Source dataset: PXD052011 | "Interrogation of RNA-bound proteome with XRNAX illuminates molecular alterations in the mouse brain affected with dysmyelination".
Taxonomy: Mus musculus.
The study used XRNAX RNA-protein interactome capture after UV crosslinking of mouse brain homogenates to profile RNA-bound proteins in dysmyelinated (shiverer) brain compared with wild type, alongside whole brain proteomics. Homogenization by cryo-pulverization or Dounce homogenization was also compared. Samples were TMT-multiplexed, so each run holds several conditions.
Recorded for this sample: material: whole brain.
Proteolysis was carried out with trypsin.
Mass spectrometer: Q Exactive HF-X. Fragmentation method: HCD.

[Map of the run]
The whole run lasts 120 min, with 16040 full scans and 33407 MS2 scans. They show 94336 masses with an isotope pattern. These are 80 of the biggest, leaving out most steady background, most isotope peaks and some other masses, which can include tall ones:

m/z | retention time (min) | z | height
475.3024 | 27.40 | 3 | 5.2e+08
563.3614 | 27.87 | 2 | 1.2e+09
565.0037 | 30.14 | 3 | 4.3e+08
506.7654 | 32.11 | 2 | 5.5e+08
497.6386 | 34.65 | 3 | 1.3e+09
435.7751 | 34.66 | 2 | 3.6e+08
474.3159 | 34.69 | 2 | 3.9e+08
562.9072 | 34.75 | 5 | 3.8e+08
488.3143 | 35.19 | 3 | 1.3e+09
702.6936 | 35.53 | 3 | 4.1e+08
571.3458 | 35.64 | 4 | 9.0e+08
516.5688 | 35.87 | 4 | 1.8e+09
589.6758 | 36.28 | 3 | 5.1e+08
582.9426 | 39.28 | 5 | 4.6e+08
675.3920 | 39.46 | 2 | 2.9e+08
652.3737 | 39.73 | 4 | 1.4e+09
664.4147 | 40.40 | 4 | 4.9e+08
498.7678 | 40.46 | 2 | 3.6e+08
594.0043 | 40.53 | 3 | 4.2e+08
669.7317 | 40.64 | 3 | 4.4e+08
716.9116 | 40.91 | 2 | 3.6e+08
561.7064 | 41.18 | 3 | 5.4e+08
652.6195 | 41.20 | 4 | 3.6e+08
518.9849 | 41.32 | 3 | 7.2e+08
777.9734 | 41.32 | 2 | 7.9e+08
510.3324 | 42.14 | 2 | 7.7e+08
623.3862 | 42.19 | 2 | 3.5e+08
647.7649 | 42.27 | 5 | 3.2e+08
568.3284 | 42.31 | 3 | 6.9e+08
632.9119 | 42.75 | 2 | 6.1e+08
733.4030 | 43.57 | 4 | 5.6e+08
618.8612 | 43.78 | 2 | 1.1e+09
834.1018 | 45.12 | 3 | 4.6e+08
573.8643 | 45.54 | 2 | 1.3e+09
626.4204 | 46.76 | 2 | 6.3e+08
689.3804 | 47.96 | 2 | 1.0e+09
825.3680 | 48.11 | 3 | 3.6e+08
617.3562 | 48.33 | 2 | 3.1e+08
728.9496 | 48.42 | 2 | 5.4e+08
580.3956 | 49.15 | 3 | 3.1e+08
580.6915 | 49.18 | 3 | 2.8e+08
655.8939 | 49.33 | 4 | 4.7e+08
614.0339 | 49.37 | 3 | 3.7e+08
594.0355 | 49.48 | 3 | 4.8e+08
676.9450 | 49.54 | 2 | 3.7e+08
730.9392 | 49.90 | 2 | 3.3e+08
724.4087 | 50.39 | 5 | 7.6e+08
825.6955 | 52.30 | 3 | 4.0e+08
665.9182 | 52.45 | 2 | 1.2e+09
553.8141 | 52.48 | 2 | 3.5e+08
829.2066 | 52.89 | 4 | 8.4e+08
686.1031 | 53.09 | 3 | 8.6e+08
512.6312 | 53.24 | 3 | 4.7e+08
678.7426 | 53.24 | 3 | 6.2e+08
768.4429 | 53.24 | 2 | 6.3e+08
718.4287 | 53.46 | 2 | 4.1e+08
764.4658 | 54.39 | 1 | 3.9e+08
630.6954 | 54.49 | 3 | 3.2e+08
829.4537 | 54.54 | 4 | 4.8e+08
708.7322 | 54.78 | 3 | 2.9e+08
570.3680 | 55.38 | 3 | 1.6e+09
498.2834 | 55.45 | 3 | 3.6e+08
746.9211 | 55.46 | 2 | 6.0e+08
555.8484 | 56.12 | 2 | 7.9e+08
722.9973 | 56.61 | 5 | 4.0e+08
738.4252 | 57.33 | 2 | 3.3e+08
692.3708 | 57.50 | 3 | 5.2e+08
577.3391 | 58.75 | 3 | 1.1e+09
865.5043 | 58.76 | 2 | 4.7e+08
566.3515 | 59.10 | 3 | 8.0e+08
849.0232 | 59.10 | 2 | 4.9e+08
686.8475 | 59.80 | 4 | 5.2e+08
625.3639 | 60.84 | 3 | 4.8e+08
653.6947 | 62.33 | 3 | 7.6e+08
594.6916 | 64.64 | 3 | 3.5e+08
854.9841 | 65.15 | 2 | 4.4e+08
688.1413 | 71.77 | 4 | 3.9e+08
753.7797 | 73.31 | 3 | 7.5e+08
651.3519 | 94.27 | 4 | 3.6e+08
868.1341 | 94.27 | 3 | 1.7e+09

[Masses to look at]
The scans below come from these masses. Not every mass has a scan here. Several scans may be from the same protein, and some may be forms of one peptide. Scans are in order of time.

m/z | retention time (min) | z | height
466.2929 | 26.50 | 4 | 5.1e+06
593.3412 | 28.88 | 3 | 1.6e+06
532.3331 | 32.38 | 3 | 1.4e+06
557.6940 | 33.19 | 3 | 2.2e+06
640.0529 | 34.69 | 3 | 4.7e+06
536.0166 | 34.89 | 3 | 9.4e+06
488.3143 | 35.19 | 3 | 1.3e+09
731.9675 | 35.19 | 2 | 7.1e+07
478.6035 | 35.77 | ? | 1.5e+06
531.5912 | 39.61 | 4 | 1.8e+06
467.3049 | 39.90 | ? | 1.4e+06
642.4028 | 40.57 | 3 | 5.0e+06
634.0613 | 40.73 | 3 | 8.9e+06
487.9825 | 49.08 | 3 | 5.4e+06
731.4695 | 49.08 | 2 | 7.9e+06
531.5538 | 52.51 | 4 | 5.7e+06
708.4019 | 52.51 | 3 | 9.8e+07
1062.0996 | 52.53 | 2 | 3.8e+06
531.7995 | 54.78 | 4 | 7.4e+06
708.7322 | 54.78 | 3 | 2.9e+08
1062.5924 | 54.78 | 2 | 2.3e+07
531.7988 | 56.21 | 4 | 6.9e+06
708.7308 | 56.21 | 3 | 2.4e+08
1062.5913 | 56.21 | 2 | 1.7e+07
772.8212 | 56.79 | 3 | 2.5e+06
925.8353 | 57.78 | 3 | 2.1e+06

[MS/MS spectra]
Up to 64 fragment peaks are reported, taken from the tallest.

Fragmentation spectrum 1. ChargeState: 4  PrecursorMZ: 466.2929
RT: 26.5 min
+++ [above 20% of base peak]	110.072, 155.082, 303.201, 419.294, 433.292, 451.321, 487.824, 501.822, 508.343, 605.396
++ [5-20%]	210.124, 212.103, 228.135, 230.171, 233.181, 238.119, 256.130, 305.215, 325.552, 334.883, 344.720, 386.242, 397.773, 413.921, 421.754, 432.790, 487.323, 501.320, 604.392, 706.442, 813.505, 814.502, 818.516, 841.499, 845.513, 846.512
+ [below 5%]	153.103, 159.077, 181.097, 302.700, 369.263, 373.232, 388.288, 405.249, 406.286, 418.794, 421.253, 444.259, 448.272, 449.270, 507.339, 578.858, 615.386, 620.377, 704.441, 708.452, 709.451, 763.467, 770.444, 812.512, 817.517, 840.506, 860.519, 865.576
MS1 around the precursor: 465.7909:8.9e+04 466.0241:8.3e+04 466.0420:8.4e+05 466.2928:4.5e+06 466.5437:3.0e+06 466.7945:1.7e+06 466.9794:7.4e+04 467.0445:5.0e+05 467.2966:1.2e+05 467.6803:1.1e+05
Fragment annotation: b4++ 501.822, y3+ 605.396, y2+ 508.343, b3++ 433.292, y3++ 303.201, immonium H 110.072, int PG 155.082, y1+ 451.321, int PGT-H2O 238.119, int PGT 256.130, b4+++ 334.883, y4-H2O++ 344.720, b2++ 397.773, b6+++ 386.242, y4+ 706.442, intact tag 305.215, y6-H2O++ 421.754, y5+ 763.467, y5-H2O++ 373.232, y6+ 860.519, b6++ 578.858, b3+ 865.576, b1++ 369.263, int GT 159.077, b7-H2O++ 620.377
Peptide call: (tmtpro)-K(tmtpro)GAHPGTPGK(tmtpro)
Conf.: 99%
Protein: Treacle protein (Tcof1, O08784)

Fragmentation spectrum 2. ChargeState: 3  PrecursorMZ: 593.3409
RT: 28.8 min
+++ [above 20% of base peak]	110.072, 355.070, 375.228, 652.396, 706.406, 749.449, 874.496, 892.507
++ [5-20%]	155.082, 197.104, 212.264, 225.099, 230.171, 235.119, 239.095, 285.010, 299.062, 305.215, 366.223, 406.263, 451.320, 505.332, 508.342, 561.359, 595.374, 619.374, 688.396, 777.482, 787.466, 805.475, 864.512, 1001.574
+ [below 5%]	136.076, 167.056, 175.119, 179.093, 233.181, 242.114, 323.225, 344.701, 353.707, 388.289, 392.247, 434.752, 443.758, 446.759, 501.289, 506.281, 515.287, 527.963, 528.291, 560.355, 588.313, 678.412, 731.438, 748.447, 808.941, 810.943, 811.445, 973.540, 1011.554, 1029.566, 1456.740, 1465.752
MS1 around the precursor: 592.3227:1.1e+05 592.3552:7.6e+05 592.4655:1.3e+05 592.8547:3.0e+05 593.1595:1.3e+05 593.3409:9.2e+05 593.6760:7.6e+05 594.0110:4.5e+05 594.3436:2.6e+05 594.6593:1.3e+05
Fragment annotation: immonium H 110.072, y5+ 749.449, b6+ 892.507, y4+ 652.396, b4+ 706.406, b6-H2O+ 874.496, y5++ 375.228, b5+ 805.475, y3+ 595.374, b3+ 619.374, b2+ 505.332, y2+ 508.342, b1+ 406.263, int SH-CO 197.104, b4-H2O+ 688.396, y1+ 451.320, int PG 155.082, a5+ 777.482, y5-H2O++ 366.223, int SH 225.099, int HP 235.119, a7+ 1001.574, a6+ 864.512, intact tag 305.215, b5-H2O+ 787.466, y8-NH3++ 528.291, b7+ 1029.566, y7+ 973.540, int PGS 242.114, b7++ 515.287, b7-H2O++ 506.281, b7-H2O+ 1011.554, y5-H2O+ 731.438, a4+ 678.412, y6-H2O++ 434.752, y6++ 443.758
Peptide call: (tmtpro)-TVNSVSHPGSGK(tmtpro)
Conf.: 99%
Protein: Treacle protein (Tcof1, O08784)

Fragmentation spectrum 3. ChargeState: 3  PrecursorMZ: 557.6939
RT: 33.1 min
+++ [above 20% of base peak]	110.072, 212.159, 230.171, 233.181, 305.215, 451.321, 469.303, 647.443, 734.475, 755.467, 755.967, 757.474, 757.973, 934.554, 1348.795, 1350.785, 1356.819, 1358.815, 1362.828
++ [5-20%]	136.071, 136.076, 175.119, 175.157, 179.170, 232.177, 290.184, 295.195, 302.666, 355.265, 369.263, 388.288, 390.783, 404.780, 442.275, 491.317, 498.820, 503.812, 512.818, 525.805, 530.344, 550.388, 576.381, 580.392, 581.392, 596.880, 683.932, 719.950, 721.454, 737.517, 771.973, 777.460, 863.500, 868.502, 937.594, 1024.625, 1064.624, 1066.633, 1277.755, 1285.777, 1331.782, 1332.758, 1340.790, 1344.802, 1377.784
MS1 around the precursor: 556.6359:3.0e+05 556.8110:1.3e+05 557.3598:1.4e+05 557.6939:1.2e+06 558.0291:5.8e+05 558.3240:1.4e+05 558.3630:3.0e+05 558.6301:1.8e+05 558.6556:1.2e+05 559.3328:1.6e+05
Fragment annotation: y1+ 451.321, y3+ 647.443, b3++ 469.303, y4+ 734.475, intact tag 305.215, y6+ 934.554, b4++ 512.818, y2+ 550.388, b4+ 1024.625, b4-H2O++ 503.812, b1+ 737.517, b1++ 369.263, b2++ 404.780, b3+ 937.594
Peptide call: (tmtpro)-K(tmtpro)AESPVK(tmtpro)
Conf.: 99%
Protein: Neurofilament medium polypeptide (Nefm, P08553)

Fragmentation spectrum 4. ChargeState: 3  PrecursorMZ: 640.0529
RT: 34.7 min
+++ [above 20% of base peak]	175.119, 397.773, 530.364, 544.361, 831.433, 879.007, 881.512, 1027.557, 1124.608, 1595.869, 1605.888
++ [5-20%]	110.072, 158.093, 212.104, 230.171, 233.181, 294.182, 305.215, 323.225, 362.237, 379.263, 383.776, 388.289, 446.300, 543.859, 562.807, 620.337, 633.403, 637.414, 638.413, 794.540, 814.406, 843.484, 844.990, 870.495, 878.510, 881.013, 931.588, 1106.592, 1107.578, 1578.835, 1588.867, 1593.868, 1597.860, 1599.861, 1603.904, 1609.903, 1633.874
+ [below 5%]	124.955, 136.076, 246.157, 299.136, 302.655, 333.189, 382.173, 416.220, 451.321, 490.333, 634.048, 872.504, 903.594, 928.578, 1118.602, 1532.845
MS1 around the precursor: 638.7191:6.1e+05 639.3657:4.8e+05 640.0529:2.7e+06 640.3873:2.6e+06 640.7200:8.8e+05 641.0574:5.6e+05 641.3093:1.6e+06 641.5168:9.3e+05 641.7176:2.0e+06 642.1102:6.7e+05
Fragment annotation: y11+ 1124.608, y8+ 831.433, b5++ 544.361, y1+ 175.119, b2++ 397.773, int K(tmtpro)P 530.364, y10+ 1027.557, intact tag 305.215, y11++ 562.807, y11-NH3+ 1107.578, b1+ 362.237, y6+ 620.337, int PN 212.104, b2+ 794.540, y1-NH3+ 158.093, y8-NH3+ 814.406, int PPV 294.182, y11-H2O+ 1106.592, b3++ 446.300, y2+ 246.157, int PNS 299.136, y3+ 333.189, p-H2O+++ 634.048, y8++ 416.220
Peptide call: (tmtpro)-GK(tmtpro)PPVPNSTVSAR
Conf.: 99%
Protein: Treacle protein (Tcof1, O08784)

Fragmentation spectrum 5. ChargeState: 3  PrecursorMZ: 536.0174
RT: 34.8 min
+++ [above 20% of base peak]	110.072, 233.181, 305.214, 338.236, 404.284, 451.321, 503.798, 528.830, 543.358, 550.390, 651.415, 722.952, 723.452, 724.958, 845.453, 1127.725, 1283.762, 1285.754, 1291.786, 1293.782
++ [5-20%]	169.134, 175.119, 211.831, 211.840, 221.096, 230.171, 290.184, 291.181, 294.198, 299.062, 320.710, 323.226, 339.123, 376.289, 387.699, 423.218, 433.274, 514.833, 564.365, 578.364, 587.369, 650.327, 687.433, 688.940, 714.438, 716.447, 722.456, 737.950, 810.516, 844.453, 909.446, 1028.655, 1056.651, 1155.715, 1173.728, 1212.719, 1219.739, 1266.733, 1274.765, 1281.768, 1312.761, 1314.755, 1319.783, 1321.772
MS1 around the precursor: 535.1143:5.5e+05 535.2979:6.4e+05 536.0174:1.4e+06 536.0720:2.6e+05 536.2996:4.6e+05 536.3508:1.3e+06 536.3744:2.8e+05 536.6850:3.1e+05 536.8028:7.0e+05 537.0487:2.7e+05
Fragment annotation: intact tag 305.214, y1+ 451.321, a8+ 1127.725, b1+ 404.284, b2-NH3+ 543.358, y2+ 550.390, b7++ 528.830, b7+ 1056.651, b8++ 578.364, a7+ 1028.655, b8+ 1155.715, b3-NH3++ 320.710, b5-NH3+ 810.516, a1+ 376.289
Peptide call: (tmtpro)-VRPVATQVK(tmtpro)
Conf.: 90%
Protein: Treacle protein (Tcof1, O08784)

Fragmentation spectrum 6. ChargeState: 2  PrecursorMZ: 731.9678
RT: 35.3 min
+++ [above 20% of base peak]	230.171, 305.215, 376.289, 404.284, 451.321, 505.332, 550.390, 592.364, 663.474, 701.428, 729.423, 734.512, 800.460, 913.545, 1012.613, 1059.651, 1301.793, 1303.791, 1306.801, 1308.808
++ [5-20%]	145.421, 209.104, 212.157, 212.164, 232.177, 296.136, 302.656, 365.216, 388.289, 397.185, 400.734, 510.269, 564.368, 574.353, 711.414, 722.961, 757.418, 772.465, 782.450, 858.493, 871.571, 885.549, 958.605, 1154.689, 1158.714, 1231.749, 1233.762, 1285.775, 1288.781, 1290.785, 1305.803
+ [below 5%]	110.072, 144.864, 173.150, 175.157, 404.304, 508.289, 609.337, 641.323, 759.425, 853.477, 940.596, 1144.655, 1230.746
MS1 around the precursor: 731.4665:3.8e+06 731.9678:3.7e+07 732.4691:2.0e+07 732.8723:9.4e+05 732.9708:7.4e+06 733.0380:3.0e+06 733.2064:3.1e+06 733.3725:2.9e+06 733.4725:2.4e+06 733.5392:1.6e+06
Fragment annotation: b5+ 800.460, y1+ 451.321, b6+ 913.545, b1+ 404.284, y2+ 550.390, b4+ 729.423, y4+ 734.512, y3+ 663.474, b7+ 1012.613, a1+ 376.289, b3+ 592.364, intact tag 305.215, b2+ 505.332, y7+ 1059.651, a4+ 701.428, y5+ 871.571, b4-H2O+ 711.414, y6+ 958.605, a5+ 772.465, a6+ 885.549, b5++ 400.734, a3+ 564.368, int TSHA 397.185, p-H2O++ 722.961, b4++ 365.216, b3-H2O+ 574.353, int SHA 296.136, b5-H2O+ 782.450, int HA 209.104, immonium H 110.072, y6-H2O+ 940.596
Peptide call: (tmtpro)-VTSHAIVK(tmtpro)
Conf.: 99%
Protein: Neurofilament medium polypeptide (Nefm, P08553)

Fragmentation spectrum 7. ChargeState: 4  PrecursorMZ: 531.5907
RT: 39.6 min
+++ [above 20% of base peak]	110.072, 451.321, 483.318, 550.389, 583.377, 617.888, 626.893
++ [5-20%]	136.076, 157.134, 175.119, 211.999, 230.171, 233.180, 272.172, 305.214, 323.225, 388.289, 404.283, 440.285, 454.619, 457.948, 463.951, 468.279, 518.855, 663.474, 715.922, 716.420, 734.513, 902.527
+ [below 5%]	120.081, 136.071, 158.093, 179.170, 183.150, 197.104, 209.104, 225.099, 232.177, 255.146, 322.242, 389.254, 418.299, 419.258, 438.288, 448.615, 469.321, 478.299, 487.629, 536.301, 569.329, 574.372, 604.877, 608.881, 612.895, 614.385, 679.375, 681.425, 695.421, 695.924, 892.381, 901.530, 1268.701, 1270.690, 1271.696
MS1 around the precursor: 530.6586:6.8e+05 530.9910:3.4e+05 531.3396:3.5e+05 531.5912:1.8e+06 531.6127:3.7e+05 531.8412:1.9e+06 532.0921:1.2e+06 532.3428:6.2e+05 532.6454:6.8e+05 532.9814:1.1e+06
Relative to scan 6, this peptide measures about 660.41 Da heavier. The peaks in common include scan 6's b1+, y1+, y2+, y3+ and y4+. Moved by the same mass, divided by the ion's charge: scan 6's b4++ to 695.421 (b7++ here).
Fragment annotation: immonium H 110.072, b6++ 626.893, y1+ 451.321, y2+ 550.389, b6-H2O++ 617.888, b5++ 583.377, b3++ 483.318, y3+ 663.474, intact tag 305.214, b7+++ 463.951, y4+ 734.513, b1+ 404.283, int SH-CO 197.104, int HA 209.104, b5-H2O++ 574.372, b8+++ 487.629, b7++ 13C 695.924, b7++ 695.421, int SH 225.099
Peptide call: (tmtpro)-VEK(tmtpro)VTSHAIVK(tmtpro)
Conf.: 99%
Protein: Neurofilament medium polypeptide (Nefm, P08553)

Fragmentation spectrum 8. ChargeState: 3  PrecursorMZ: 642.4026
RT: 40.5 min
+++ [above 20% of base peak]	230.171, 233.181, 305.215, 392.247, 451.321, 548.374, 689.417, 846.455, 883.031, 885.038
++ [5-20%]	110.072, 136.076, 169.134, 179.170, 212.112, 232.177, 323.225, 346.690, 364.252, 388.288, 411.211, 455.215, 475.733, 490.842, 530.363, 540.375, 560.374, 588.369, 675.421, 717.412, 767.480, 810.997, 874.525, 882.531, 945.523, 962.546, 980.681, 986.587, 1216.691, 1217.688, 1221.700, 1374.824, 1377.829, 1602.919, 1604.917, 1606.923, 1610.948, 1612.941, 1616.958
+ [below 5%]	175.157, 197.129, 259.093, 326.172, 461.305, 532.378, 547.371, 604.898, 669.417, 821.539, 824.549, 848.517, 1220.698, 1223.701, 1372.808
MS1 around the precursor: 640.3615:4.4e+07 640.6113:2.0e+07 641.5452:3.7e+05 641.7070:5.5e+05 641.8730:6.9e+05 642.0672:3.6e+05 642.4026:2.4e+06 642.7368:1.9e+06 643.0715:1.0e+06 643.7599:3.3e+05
Fragment annotation: y2+ 548.374, b1+ 392.247, intact tag 305.215, b5+ 846.455, b7++ 689.417, y1+ 451.321, y8++ 767.480, b6+ 945.523, b3+ 588.369, int PVEEVK(tmtpro) 986.587, a1+ 364.252, b4+ 717.412, b7+ 1377.829, int PVEE 455.215, y2-H2O+ 530.363, y3++ 490.842, a3+ 560.374, int PV-CO 169.134, y3+ 980.681, y4++ 540.375, int PVE 326.172, a2+ 461.305, y5++ 604.898, int PV 197.129, y6++ 669.417, int VK(tmtpro) 532.378, int EE 259.093
Peptide call: (tmtpro)-SPVEEVK(tmtpro)PK(tmtpro)
Conf.: 99%
Protein: Neurofilament medium polypeptide (Nefm, P08553)

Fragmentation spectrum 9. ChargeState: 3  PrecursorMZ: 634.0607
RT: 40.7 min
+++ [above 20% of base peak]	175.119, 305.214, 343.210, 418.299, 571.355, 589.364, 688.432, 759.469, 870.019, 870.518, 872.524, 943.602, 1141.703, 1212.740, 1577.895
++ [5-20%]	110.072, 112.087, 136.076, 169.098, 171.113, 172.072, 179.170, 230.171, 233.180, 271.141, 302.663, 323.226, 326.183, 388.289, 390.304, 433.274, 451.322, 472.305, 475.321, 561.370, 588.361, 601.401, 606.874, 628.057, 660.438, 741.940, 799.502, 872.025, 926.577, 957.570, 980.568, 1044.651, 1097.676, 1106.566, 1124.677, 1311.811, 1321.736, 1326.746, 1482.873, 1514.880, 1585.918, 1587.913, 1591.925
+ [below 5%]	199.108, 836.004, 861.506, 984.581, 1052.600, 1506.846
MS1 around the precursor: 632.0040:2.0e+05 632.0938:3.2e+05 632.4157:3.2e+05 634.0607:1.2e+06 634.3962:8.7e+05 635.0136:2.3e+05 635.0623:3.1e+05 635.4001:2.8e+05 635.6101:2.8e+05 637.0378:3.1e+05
Fragment annotation: y8+ 1141.703, b3+ 589.364, y6+ 943.602, y9+ 1212.740, b4+ 688.432, b5+ 759.469, b1+ 418.299, y1+ 175.119, intact tag 305.214, y3+ 343.210, y8++ 571.355, a4+ 660.438, y6++ 472.305, b2+ 475.321, a1+ 390.304, y12+ 1482.873, int VA 171.113, int GN 172.072, y12++ 741.940, int PAK(tmtpro) 601.401, y6-NH3+ 926.577, y7+ 1044.651, y9++ 606.874, int PTPAK(tmtpro) 799.502, a3+ 561.370, y10+ 1311.811, int GNV 271.141, int AP 169.098, y3-NH3+ 326.183, y8-NH3+ 1124.677, b7+ 957.570, immonium R-NH3 112.087, p-H2O+++ 628.057, int PT 199.108
Peptide call: (tmtpro)-LGNVAPTPAK(tmtpro)PAR
Conf.: 99%
Protein: Treacle protein (Tcof1, O08784)

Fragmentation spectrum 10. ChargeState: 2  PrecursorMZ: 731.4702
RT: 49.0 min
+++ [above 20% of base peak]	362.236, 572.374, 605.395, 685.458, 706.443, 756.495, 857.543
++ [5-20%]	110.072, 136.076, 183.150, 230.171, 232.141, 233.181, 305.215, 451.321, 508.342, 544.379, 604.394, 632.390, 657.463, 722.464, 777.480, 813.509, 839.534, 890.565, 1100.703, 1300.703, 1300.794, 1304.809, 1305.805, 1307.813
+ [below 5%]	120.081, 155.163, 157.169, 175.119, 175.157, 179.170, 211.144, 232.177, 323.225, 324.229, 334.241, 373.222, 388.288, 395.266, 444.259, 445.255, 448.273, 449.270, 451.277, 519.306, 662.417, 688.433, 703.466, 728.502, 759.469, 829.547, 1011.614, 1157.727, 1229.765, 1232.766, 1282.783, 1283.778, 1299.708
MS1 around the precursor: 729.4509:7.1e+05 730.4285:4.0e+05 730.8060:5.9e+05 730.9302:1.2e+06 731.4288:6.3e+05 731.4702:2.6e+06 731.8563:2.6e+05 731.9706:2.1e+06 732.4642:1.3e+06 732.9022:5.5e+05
Fragment annotation: y3+ 605.395, b4+ 685.458, b5+ 756.495, b6+ 857.543, b3+ 572.374, b1+ 362.236, y4+ 706.443, a3+ 544.379, y5+ 777.480, intact tag 305.215, y1+ 451.321, y6+ 890.565, a4+ 657.463, y8+ 1100.703, y2+ 508.342, b6-H2O+ 839.534, int PI-CO 183.150, p-H2O++ 722.464, a6+ 829.547, int PIL 324.229, int PI 211.144, a1+ 334.241, int PILA 395.266, y5-H2O+ 759.469, a5+ 728.502, y4-H2O+ 688.433, b8+ 1011.614
Peptide call: (tmtpro)-GPILATPGK(tmtpro)
Conf.: 99%
Protein: Treacle protein (Tcof1, O08784)

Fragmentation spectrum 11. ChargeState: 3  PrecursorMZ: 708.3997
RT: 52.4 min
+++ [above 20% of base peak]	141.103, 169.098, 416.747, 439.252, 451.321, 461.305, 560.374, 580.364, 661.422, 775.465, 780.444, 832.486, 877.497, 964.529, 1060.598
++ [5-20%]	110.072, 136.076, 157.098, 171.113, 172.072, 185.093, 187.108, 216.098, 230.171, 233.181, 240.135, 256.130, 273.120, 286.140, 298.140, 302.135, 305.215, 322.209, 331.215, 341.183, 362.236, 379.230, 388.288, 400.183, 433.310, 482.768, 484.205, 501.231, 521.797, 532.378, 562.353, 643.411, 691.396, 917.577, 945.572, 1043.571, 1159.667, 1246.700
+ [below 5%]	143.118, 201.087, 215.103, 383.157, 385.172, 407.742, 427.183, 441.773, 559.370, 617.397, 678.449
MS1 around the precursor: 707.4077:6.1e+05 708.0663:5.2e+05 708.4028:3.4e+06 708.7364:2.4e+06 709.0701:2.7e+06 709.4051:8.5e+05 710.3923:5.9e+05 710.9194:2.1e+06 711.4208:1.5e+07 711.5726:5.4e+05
Fragment annotation: b3+ 560.374, y5+ 877.497, b2+ 461.305, b6+ 832.486, b8+ 1060.598, y1+ 451.321, y2+ 580.364, b4+ 661.422, y4+ 780.444, int PA 169.098, y5++ 439.252, y6+ 964.529, int PA-CO 141.103, b5+ 775.465, int VS 187.108, int PAE 298.140, b1+ 362.236, intact tag 305.215, b7+ 945.572, b4-H2O+ 643.411, a2+ 433.310, int SP 185.093, int DVS 302.135, int TN 216.098, int SP-CO 157.098, y3-H2O+ 691.396, b8-NH3+ 1043.571, int GLD 286.140, b9+ 1159.667, int SPA 256.130, int GL 171.113, int TNG 273.120, a3+ 532.378, int NGLD 400.183, a7+ 917.577, int NG 172.072, y2-H2O+ 562.353, b10+ 1246.700, y6++ 482.768, int DV 215.103, int GL-CO 143.118, int AE 201.087, int SPAE 385.172, int PAEE 427.183
Peptide call: (tmtpro)-GVVTNGLDVSPAEEK(tmtpro)
Conf.: 99%
Protein: Neurofilament medium polypeptide (Nefm, P08553)

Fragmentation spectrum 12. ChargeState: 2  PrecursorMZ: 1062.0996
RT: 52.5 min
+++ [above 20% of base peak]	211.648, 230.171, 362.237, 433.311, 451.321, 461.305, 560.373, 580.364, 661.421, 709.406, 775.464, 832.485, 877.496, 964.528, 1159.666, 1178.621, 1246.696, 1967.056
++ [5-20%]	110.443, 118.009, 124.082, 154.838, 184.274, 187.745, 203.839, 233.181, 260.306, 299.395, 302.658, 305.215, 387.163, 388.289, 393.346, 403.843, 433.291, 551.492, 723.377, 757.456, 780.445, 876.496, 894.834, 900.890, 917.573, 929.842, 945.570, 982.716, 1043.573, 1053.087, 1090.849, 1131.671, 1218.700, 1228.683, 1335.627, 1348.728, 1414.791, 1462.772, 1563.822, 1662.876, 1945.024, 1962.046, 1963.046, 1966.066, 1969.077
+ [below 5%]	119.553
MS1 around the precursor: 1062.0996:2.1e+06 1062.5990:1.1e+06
The same neutral mass as scan 11, in a different charge state and at about the same time. The peaks in common include scan 11's b7+, b9+, b10+, y1+, y2+, y4+, y5+ and y6+.
Fragment annotation: y5+ 877.496, b2+ 461.305, y6+ 964.528, b3+ 560.373, y1+ 451.321, b9+ 1159.666, b1+ 362.237, b10+ 1246.696, b4+ 661.421, b5+ 775.464, y2+ 580.364, y3+ 709.406, a2+ 433.311, b6+ 832.485, y8+ 1178.621, b7+ 945.570, y10+ 1348.728, intact tag 305.215, y12+ 1563.822, p-H2O++ 1053.087, a10+ 1218.700, b10-H2O+ 1228.683, a7+ 917.573, y11+ 1462.772, b12+ 1414.791, y13+ 1662.876, y11-NH3++ 723.377, a9+ 1131.671, b8-NH3+ 1043.573, y4+ 780.445, b5-H2O+ 757.456
Peptide call: (tmtpro)-GVVTNGLDVSPAEEK(tmtpro)
Conf.: 99%
Protein: Neurofilament medium polypeptide (Nefm, P08553)

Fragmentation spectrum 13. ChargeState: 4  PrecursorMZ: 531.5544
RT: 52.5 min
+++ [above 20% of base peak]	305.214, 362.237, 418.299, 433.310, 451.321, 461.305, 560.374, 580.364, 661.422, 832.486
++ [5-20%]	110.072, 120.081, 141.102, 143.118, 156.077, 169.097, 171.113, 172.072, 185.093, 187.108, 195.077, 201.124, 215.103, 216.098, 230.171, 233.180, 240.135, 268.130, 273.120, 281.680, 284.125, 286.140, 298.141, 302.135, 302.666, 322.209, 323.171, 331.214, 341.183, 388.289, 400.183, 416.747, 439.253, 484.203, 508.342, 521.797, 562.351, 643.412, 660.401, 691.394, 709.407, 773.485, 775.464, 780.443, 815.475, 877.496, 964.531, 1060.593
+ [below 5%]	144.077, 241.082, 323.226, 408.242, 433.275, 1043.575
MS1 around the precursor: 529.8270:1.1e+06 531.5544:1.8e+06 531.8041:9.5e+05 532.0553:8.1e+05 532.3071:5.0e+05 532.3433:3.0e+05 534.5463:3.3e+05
Same neutral mass as scan 12, at another charge and at about the same time. The peaks in common include scan 12's b5+, b6+, y1+, y2+, y3+, y4+, y5+ and y6+.
Fragment annotation: b2+ 461.305, b3+ 560.374, intact tag 305.214, y1+ 451.321, y2+ 580.364, b6+ 832.486, b1+ 362.237, a2+ 433.310, b4+ 661.422, int PA 169.097, y3+ 709.407, y5++ 439.253, y2-H2O++ 281.680, int VS 187.108, b4-H2O+ 643.412, int PA-CO 141.102, int NG 172.072, y5+ 877.496, y4+ 780.443, int PAE 298.141, y3-H2O+ 691.394, b8+ 1060.593, int GL-CO 143.118, int TN 216.098, b5+ 775.464, int TNG 273.120, int GLD 286.140, int NGLD 400.183, int SP 185.093, y2-H2O+ 562.351, int GL 171.113, int DV 215.103, int DVS-H2O 284.125, int VT 201.124, int DVS 302.135, y6+ 964.531, int NG-CO 144.077, b8-NH3+ 1043.575
Peptide call: (tmtpro)-GVVTNGLDVSPAEEK(tmtpro)
Conf.: 99%
Protein: Neurofilament medium polypeptide (Nefm, P08553)

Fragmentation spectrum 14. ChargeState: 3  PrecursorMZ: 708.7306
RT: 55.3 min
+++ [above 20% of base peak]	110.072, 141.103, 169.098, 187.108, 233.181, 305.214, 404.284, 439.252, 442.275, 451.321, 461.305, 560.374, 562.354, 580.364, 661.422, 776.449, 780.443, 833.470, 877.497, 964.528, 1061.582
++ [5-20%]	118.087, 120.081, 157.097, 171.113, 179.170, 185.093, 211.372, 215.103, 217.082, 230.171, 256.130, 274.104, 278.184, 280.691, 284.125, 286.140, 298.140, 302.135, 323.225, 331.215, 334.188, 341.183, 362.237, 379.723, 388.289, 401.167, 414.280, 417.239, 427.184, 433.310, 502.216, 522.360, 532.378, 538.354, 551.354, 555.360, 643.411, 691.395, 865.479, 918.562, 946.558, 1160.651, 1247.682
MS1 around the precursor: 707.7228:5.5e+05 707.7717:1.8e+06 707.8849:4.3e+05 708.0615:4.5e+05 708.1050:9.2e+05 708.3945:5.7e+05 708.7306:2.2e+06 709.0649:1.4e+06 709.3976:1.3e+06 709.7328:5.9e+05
Relative to scan 13, the neutral mass is about 0.98 Da heavier. Shared peaks include that scan's b3+, b4+, y1+, y2+, y4+, y5+, y5++ and y6+. Shifted by that mass: scan 13's b5+ to 776.449, b6+ to 833.470, b8+ to 1061.582.
Fragment annotation: b3+ 560.374, b6+ 833.470, y5+ 877.497, b8+ 1061.582, y1+ 451.321, b2+ 461.305, y2+ 580.364, b5+ 776.449, y4+ 780.443, int PA 169.098, y5++ 439.252, b4+ 661.422, intact tag 305.214, int PA-CO 141.103, y2-H2O+ 562.354, int VS 187.108, y6+ 964.528, int PAE 298.140, b7+ 946.558, int N(deam)GL 286.140, b1+ 362.237, int N(deam)GLD 401.167, int TN(deam)G 274.104, a2+ 433.310, int TN(deam) 217.082, y3-H2O+ 691.395, int SPA 256.130, int SP 185.093, int SP-CO 157.097, b9+ 1160.651, int GL 171.113, int DVS 302.135, int PAEE 427.184, b4-H2O+ 643.411, a3+ 532.378, a7+ 918.562, b10+ 1247.682, int DVS-H2O 284.125, int DV 215.103
Peptide call: (tmtpro)-GVVTN(deam)GLDVSPAEEK(tmtpro)
Conf.: 99%
Protein: Neurofilament medium polypeptide (Nefm, P08553)

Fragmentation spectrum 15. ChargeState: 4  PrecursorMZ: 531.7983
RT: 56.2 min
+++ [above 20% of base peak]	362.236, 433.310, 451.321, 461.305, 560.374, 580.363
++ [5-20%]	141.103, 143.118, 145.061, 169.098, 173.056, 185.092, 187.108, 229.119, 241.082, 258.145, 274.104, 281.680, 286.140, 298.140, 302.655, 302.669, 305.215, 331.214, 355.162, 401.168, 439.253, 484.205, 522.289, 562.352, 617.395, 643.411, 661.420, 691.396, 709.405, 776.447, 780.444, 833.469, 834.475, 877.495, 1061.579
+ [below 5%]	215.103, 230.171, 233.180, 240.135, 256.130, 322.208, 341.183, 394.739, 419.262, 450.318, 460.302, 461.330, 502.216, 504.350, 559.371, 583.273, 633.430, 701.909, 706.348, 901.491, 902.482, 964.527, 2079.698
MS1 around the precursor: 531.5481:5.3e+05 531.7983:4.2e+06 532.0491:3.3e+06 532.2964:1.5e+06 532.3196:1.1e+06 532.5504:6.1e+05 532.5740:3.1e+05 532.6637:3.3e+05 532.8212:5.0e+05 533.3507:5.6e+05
The same neutral mass as scan 14, in a different charge state. The peaks in common include scan 14's b6+, b8+, y1+, y2+, y4+, y5+, y5++ and y6+.
Fragment annotation: b2+ 461.305, b3+ 560.374, y1+ 451.321, b1+ 362.236, a2+ 433.310, y2+ 580.363, b4+ 661.420, int N(deam)GLD 401.168, y3+ 709.405, int PA 169.098, y4+ 780.444, int PA-CO 141.103, b6+ 833.469, int PAE 298.140, y5++ 439.253, y5+ 877.495, intact tag 305.215, int N(deam)G-CO 145.061, y2-H2O++ 281.680, int N(deam)G 173.056, int VS 187.108, y3-H2O+ 691.396, b8+ 1061.579, int N(deam)GL 286.140, b4-H2O+ 643.411, b5+ 776.447, y2-H2O+ 562.352, int LD 229.119, int SP 185.092, int TN(deam)G 274.104, y6+ 964.527, a4+ 633.430, int SPA 256.130, int DV 215.103
Peptide call: (tmtpro)-GVVTN(deam)GLDVSPAEEK(tmtpro)
Conf.: 99%
Protein: Neurofilament medium polypeptide (Nefm, P08553)

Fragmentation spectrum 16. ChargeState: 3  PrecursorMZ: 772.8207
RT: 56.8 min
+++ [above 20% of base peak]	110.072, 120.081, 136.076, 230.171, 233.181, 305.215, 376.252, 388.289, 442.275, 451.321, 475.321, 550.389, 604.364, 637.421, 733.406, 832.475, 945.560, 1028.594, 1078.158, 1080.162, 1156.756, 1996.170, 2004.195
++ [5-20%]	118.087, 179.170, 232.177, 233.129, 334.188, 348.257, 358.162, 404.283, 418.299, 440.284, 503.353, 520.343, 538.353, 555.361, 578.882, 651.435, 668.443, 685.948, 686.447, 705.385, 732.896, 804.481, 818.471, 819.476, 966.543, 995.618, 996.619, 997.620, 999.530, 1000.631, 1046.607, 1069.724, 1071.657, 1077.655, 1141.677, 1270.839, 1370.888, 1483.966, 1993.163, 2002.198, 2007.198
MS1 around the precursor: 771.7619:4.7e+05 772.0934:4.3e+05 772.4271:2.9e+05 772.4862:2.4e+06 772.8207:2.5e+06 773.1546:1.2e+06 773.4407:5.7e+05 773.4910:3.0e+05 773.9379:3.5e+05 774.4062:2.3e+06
Fragment annotation: y1+ 451.321, b4+ 733.406, b1+ 376.252, b5+ 832.475, intact tag 305.215, y3+ 637.421, b2+ 475.321, b6+ 945.560, b3+ 604.364, y5+ 1156.756, y2+ 550.389, b7-H2O+ 1028.594, b7+ 1046.607, y7+ 1370.888, y5++ 578.882, a1+ 348.257, b8-H2O+ 1141.677, y4+ 1069.724, int VEE 358.162, y8+ 1483.966, y7++ 13C 686.447, y7++ 685.948, a5+ 804.481, int SK(tmtpro) 520.343
Peptide call: (tmtpro)-AVEEVITISK(tmtpro)SVK(tmtpro) as its M+1 isotope
Conf.: 99%
Protein: Neurofilament medium polypeptide (Nefm, P08553)

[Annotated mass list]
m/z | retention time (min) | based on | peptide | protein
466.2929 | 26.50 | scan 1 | (tmtpro)-K(tmtpro)GAHPGTPGK(tmtpro) | Tcof1
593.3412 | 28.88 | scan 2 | (tmtpro)-TVNSVSHPGSGK(tmtpro) | Tcof1
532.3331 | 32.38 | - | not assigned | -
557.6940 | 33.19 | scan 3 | (tmtpro)-K(tmtpro)AESPVK(tmtpro) | Nefm
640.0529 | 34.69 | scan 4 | (tmtpro)-GK(tmtpro)PPVPNSTVSAR | Tcof1
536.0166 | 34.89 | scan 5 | (tmtpro)-VRPVATQVK(tmtpro) | Tcof1
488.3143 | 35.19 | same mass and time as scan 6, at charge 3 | (tmtpro)-VTSHAIVK(tmtpro) | Nefm
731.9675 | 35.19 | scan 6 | (tmtpro)-VTSHAIVK(tmtpro) | Nefm
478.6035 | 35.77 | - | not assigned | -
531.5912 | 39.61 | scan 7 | (tmtpro)-VEK(tmtpro)VTSHAIVK(tmtpro) | Nefm
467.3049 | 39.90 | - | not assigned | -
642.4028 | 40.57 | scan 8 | (tmtpro)-SPVEEVK(tmtpro)PK(tmtpro) | Nefm
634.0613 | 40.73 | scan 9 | (tmtpro)-LGNVAPTPAK(tmtpro)PAR | Tcof1
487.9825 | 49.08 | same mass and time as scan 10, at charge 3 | (tmtpro)-GPILATPGK(tmtpro) | Tcof1
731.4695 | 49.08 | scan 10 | (tmtpro)-GPILATPGK(tmtpro) | Tcof1
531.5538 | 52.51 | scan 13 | (tmtpro)-GVVTNGLDVSPAEEK(tmtpro) | Nefm
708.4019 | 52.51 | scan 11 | (tmtpro)-GVVTNGLDVSPAEEK(tmtpro) | Nefm
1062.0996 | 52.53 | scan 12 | (tmtpro)-GVVTNGLDVSPAEEK(tmtpro) | Nefm
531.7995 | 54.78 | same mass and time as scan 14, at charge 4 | (tmtpro)-GVVTN(deam)GLDVSPAEEK(tmtpro) | Nefm
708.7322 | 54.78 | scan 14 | (tmtpro)-GVVTN(deam)GLDVSPAEEK(tmtpro) | Nefm
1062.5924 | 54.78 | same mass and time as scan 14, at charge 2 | (tmtpro)-GVVTN(deam)GLDVSPAEEK(tmtpro) | Nefm
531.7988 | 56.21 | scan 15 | (tmtpro)-GVVTN(deam)GLDVSPAEEK(tmtpro) | Nefm
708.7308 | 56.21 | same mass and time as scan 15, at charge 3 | (tmtpro)-GVVTN(deam)GLDVSPAEEK(tmtpro) | Nefm
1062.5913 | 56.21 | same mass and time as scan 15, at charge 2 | (tmtpro)-GVVTN(deam)GLDVSPAEEK(tmtpro) | Nefm
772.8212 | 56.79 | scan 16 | (tmtpro)-AVEEVITISK(tmtpro)SVK(tmtpro) as its M+1 isotope | Nefm
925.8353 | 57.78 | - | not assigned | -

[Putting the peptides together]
- Scans 1, 2, 4, 5, 9 and 10: 6 peptides of Treacle protein (Tcof1, O08784). These scans cover residues 133-144, 242-254, 319-327, 513-521, 715-727 and 797-806 of its 1320 residues.
- Scans 3, 6, 7, 8, 11, 12, 13, 14, 15 and 16: 6 peptides of Neurofilament medium polypeptide (Nefm, P08553). These scans cover residues 610-618, 666-672, 675-687, 760-774 and 832-842 of its 848 residues.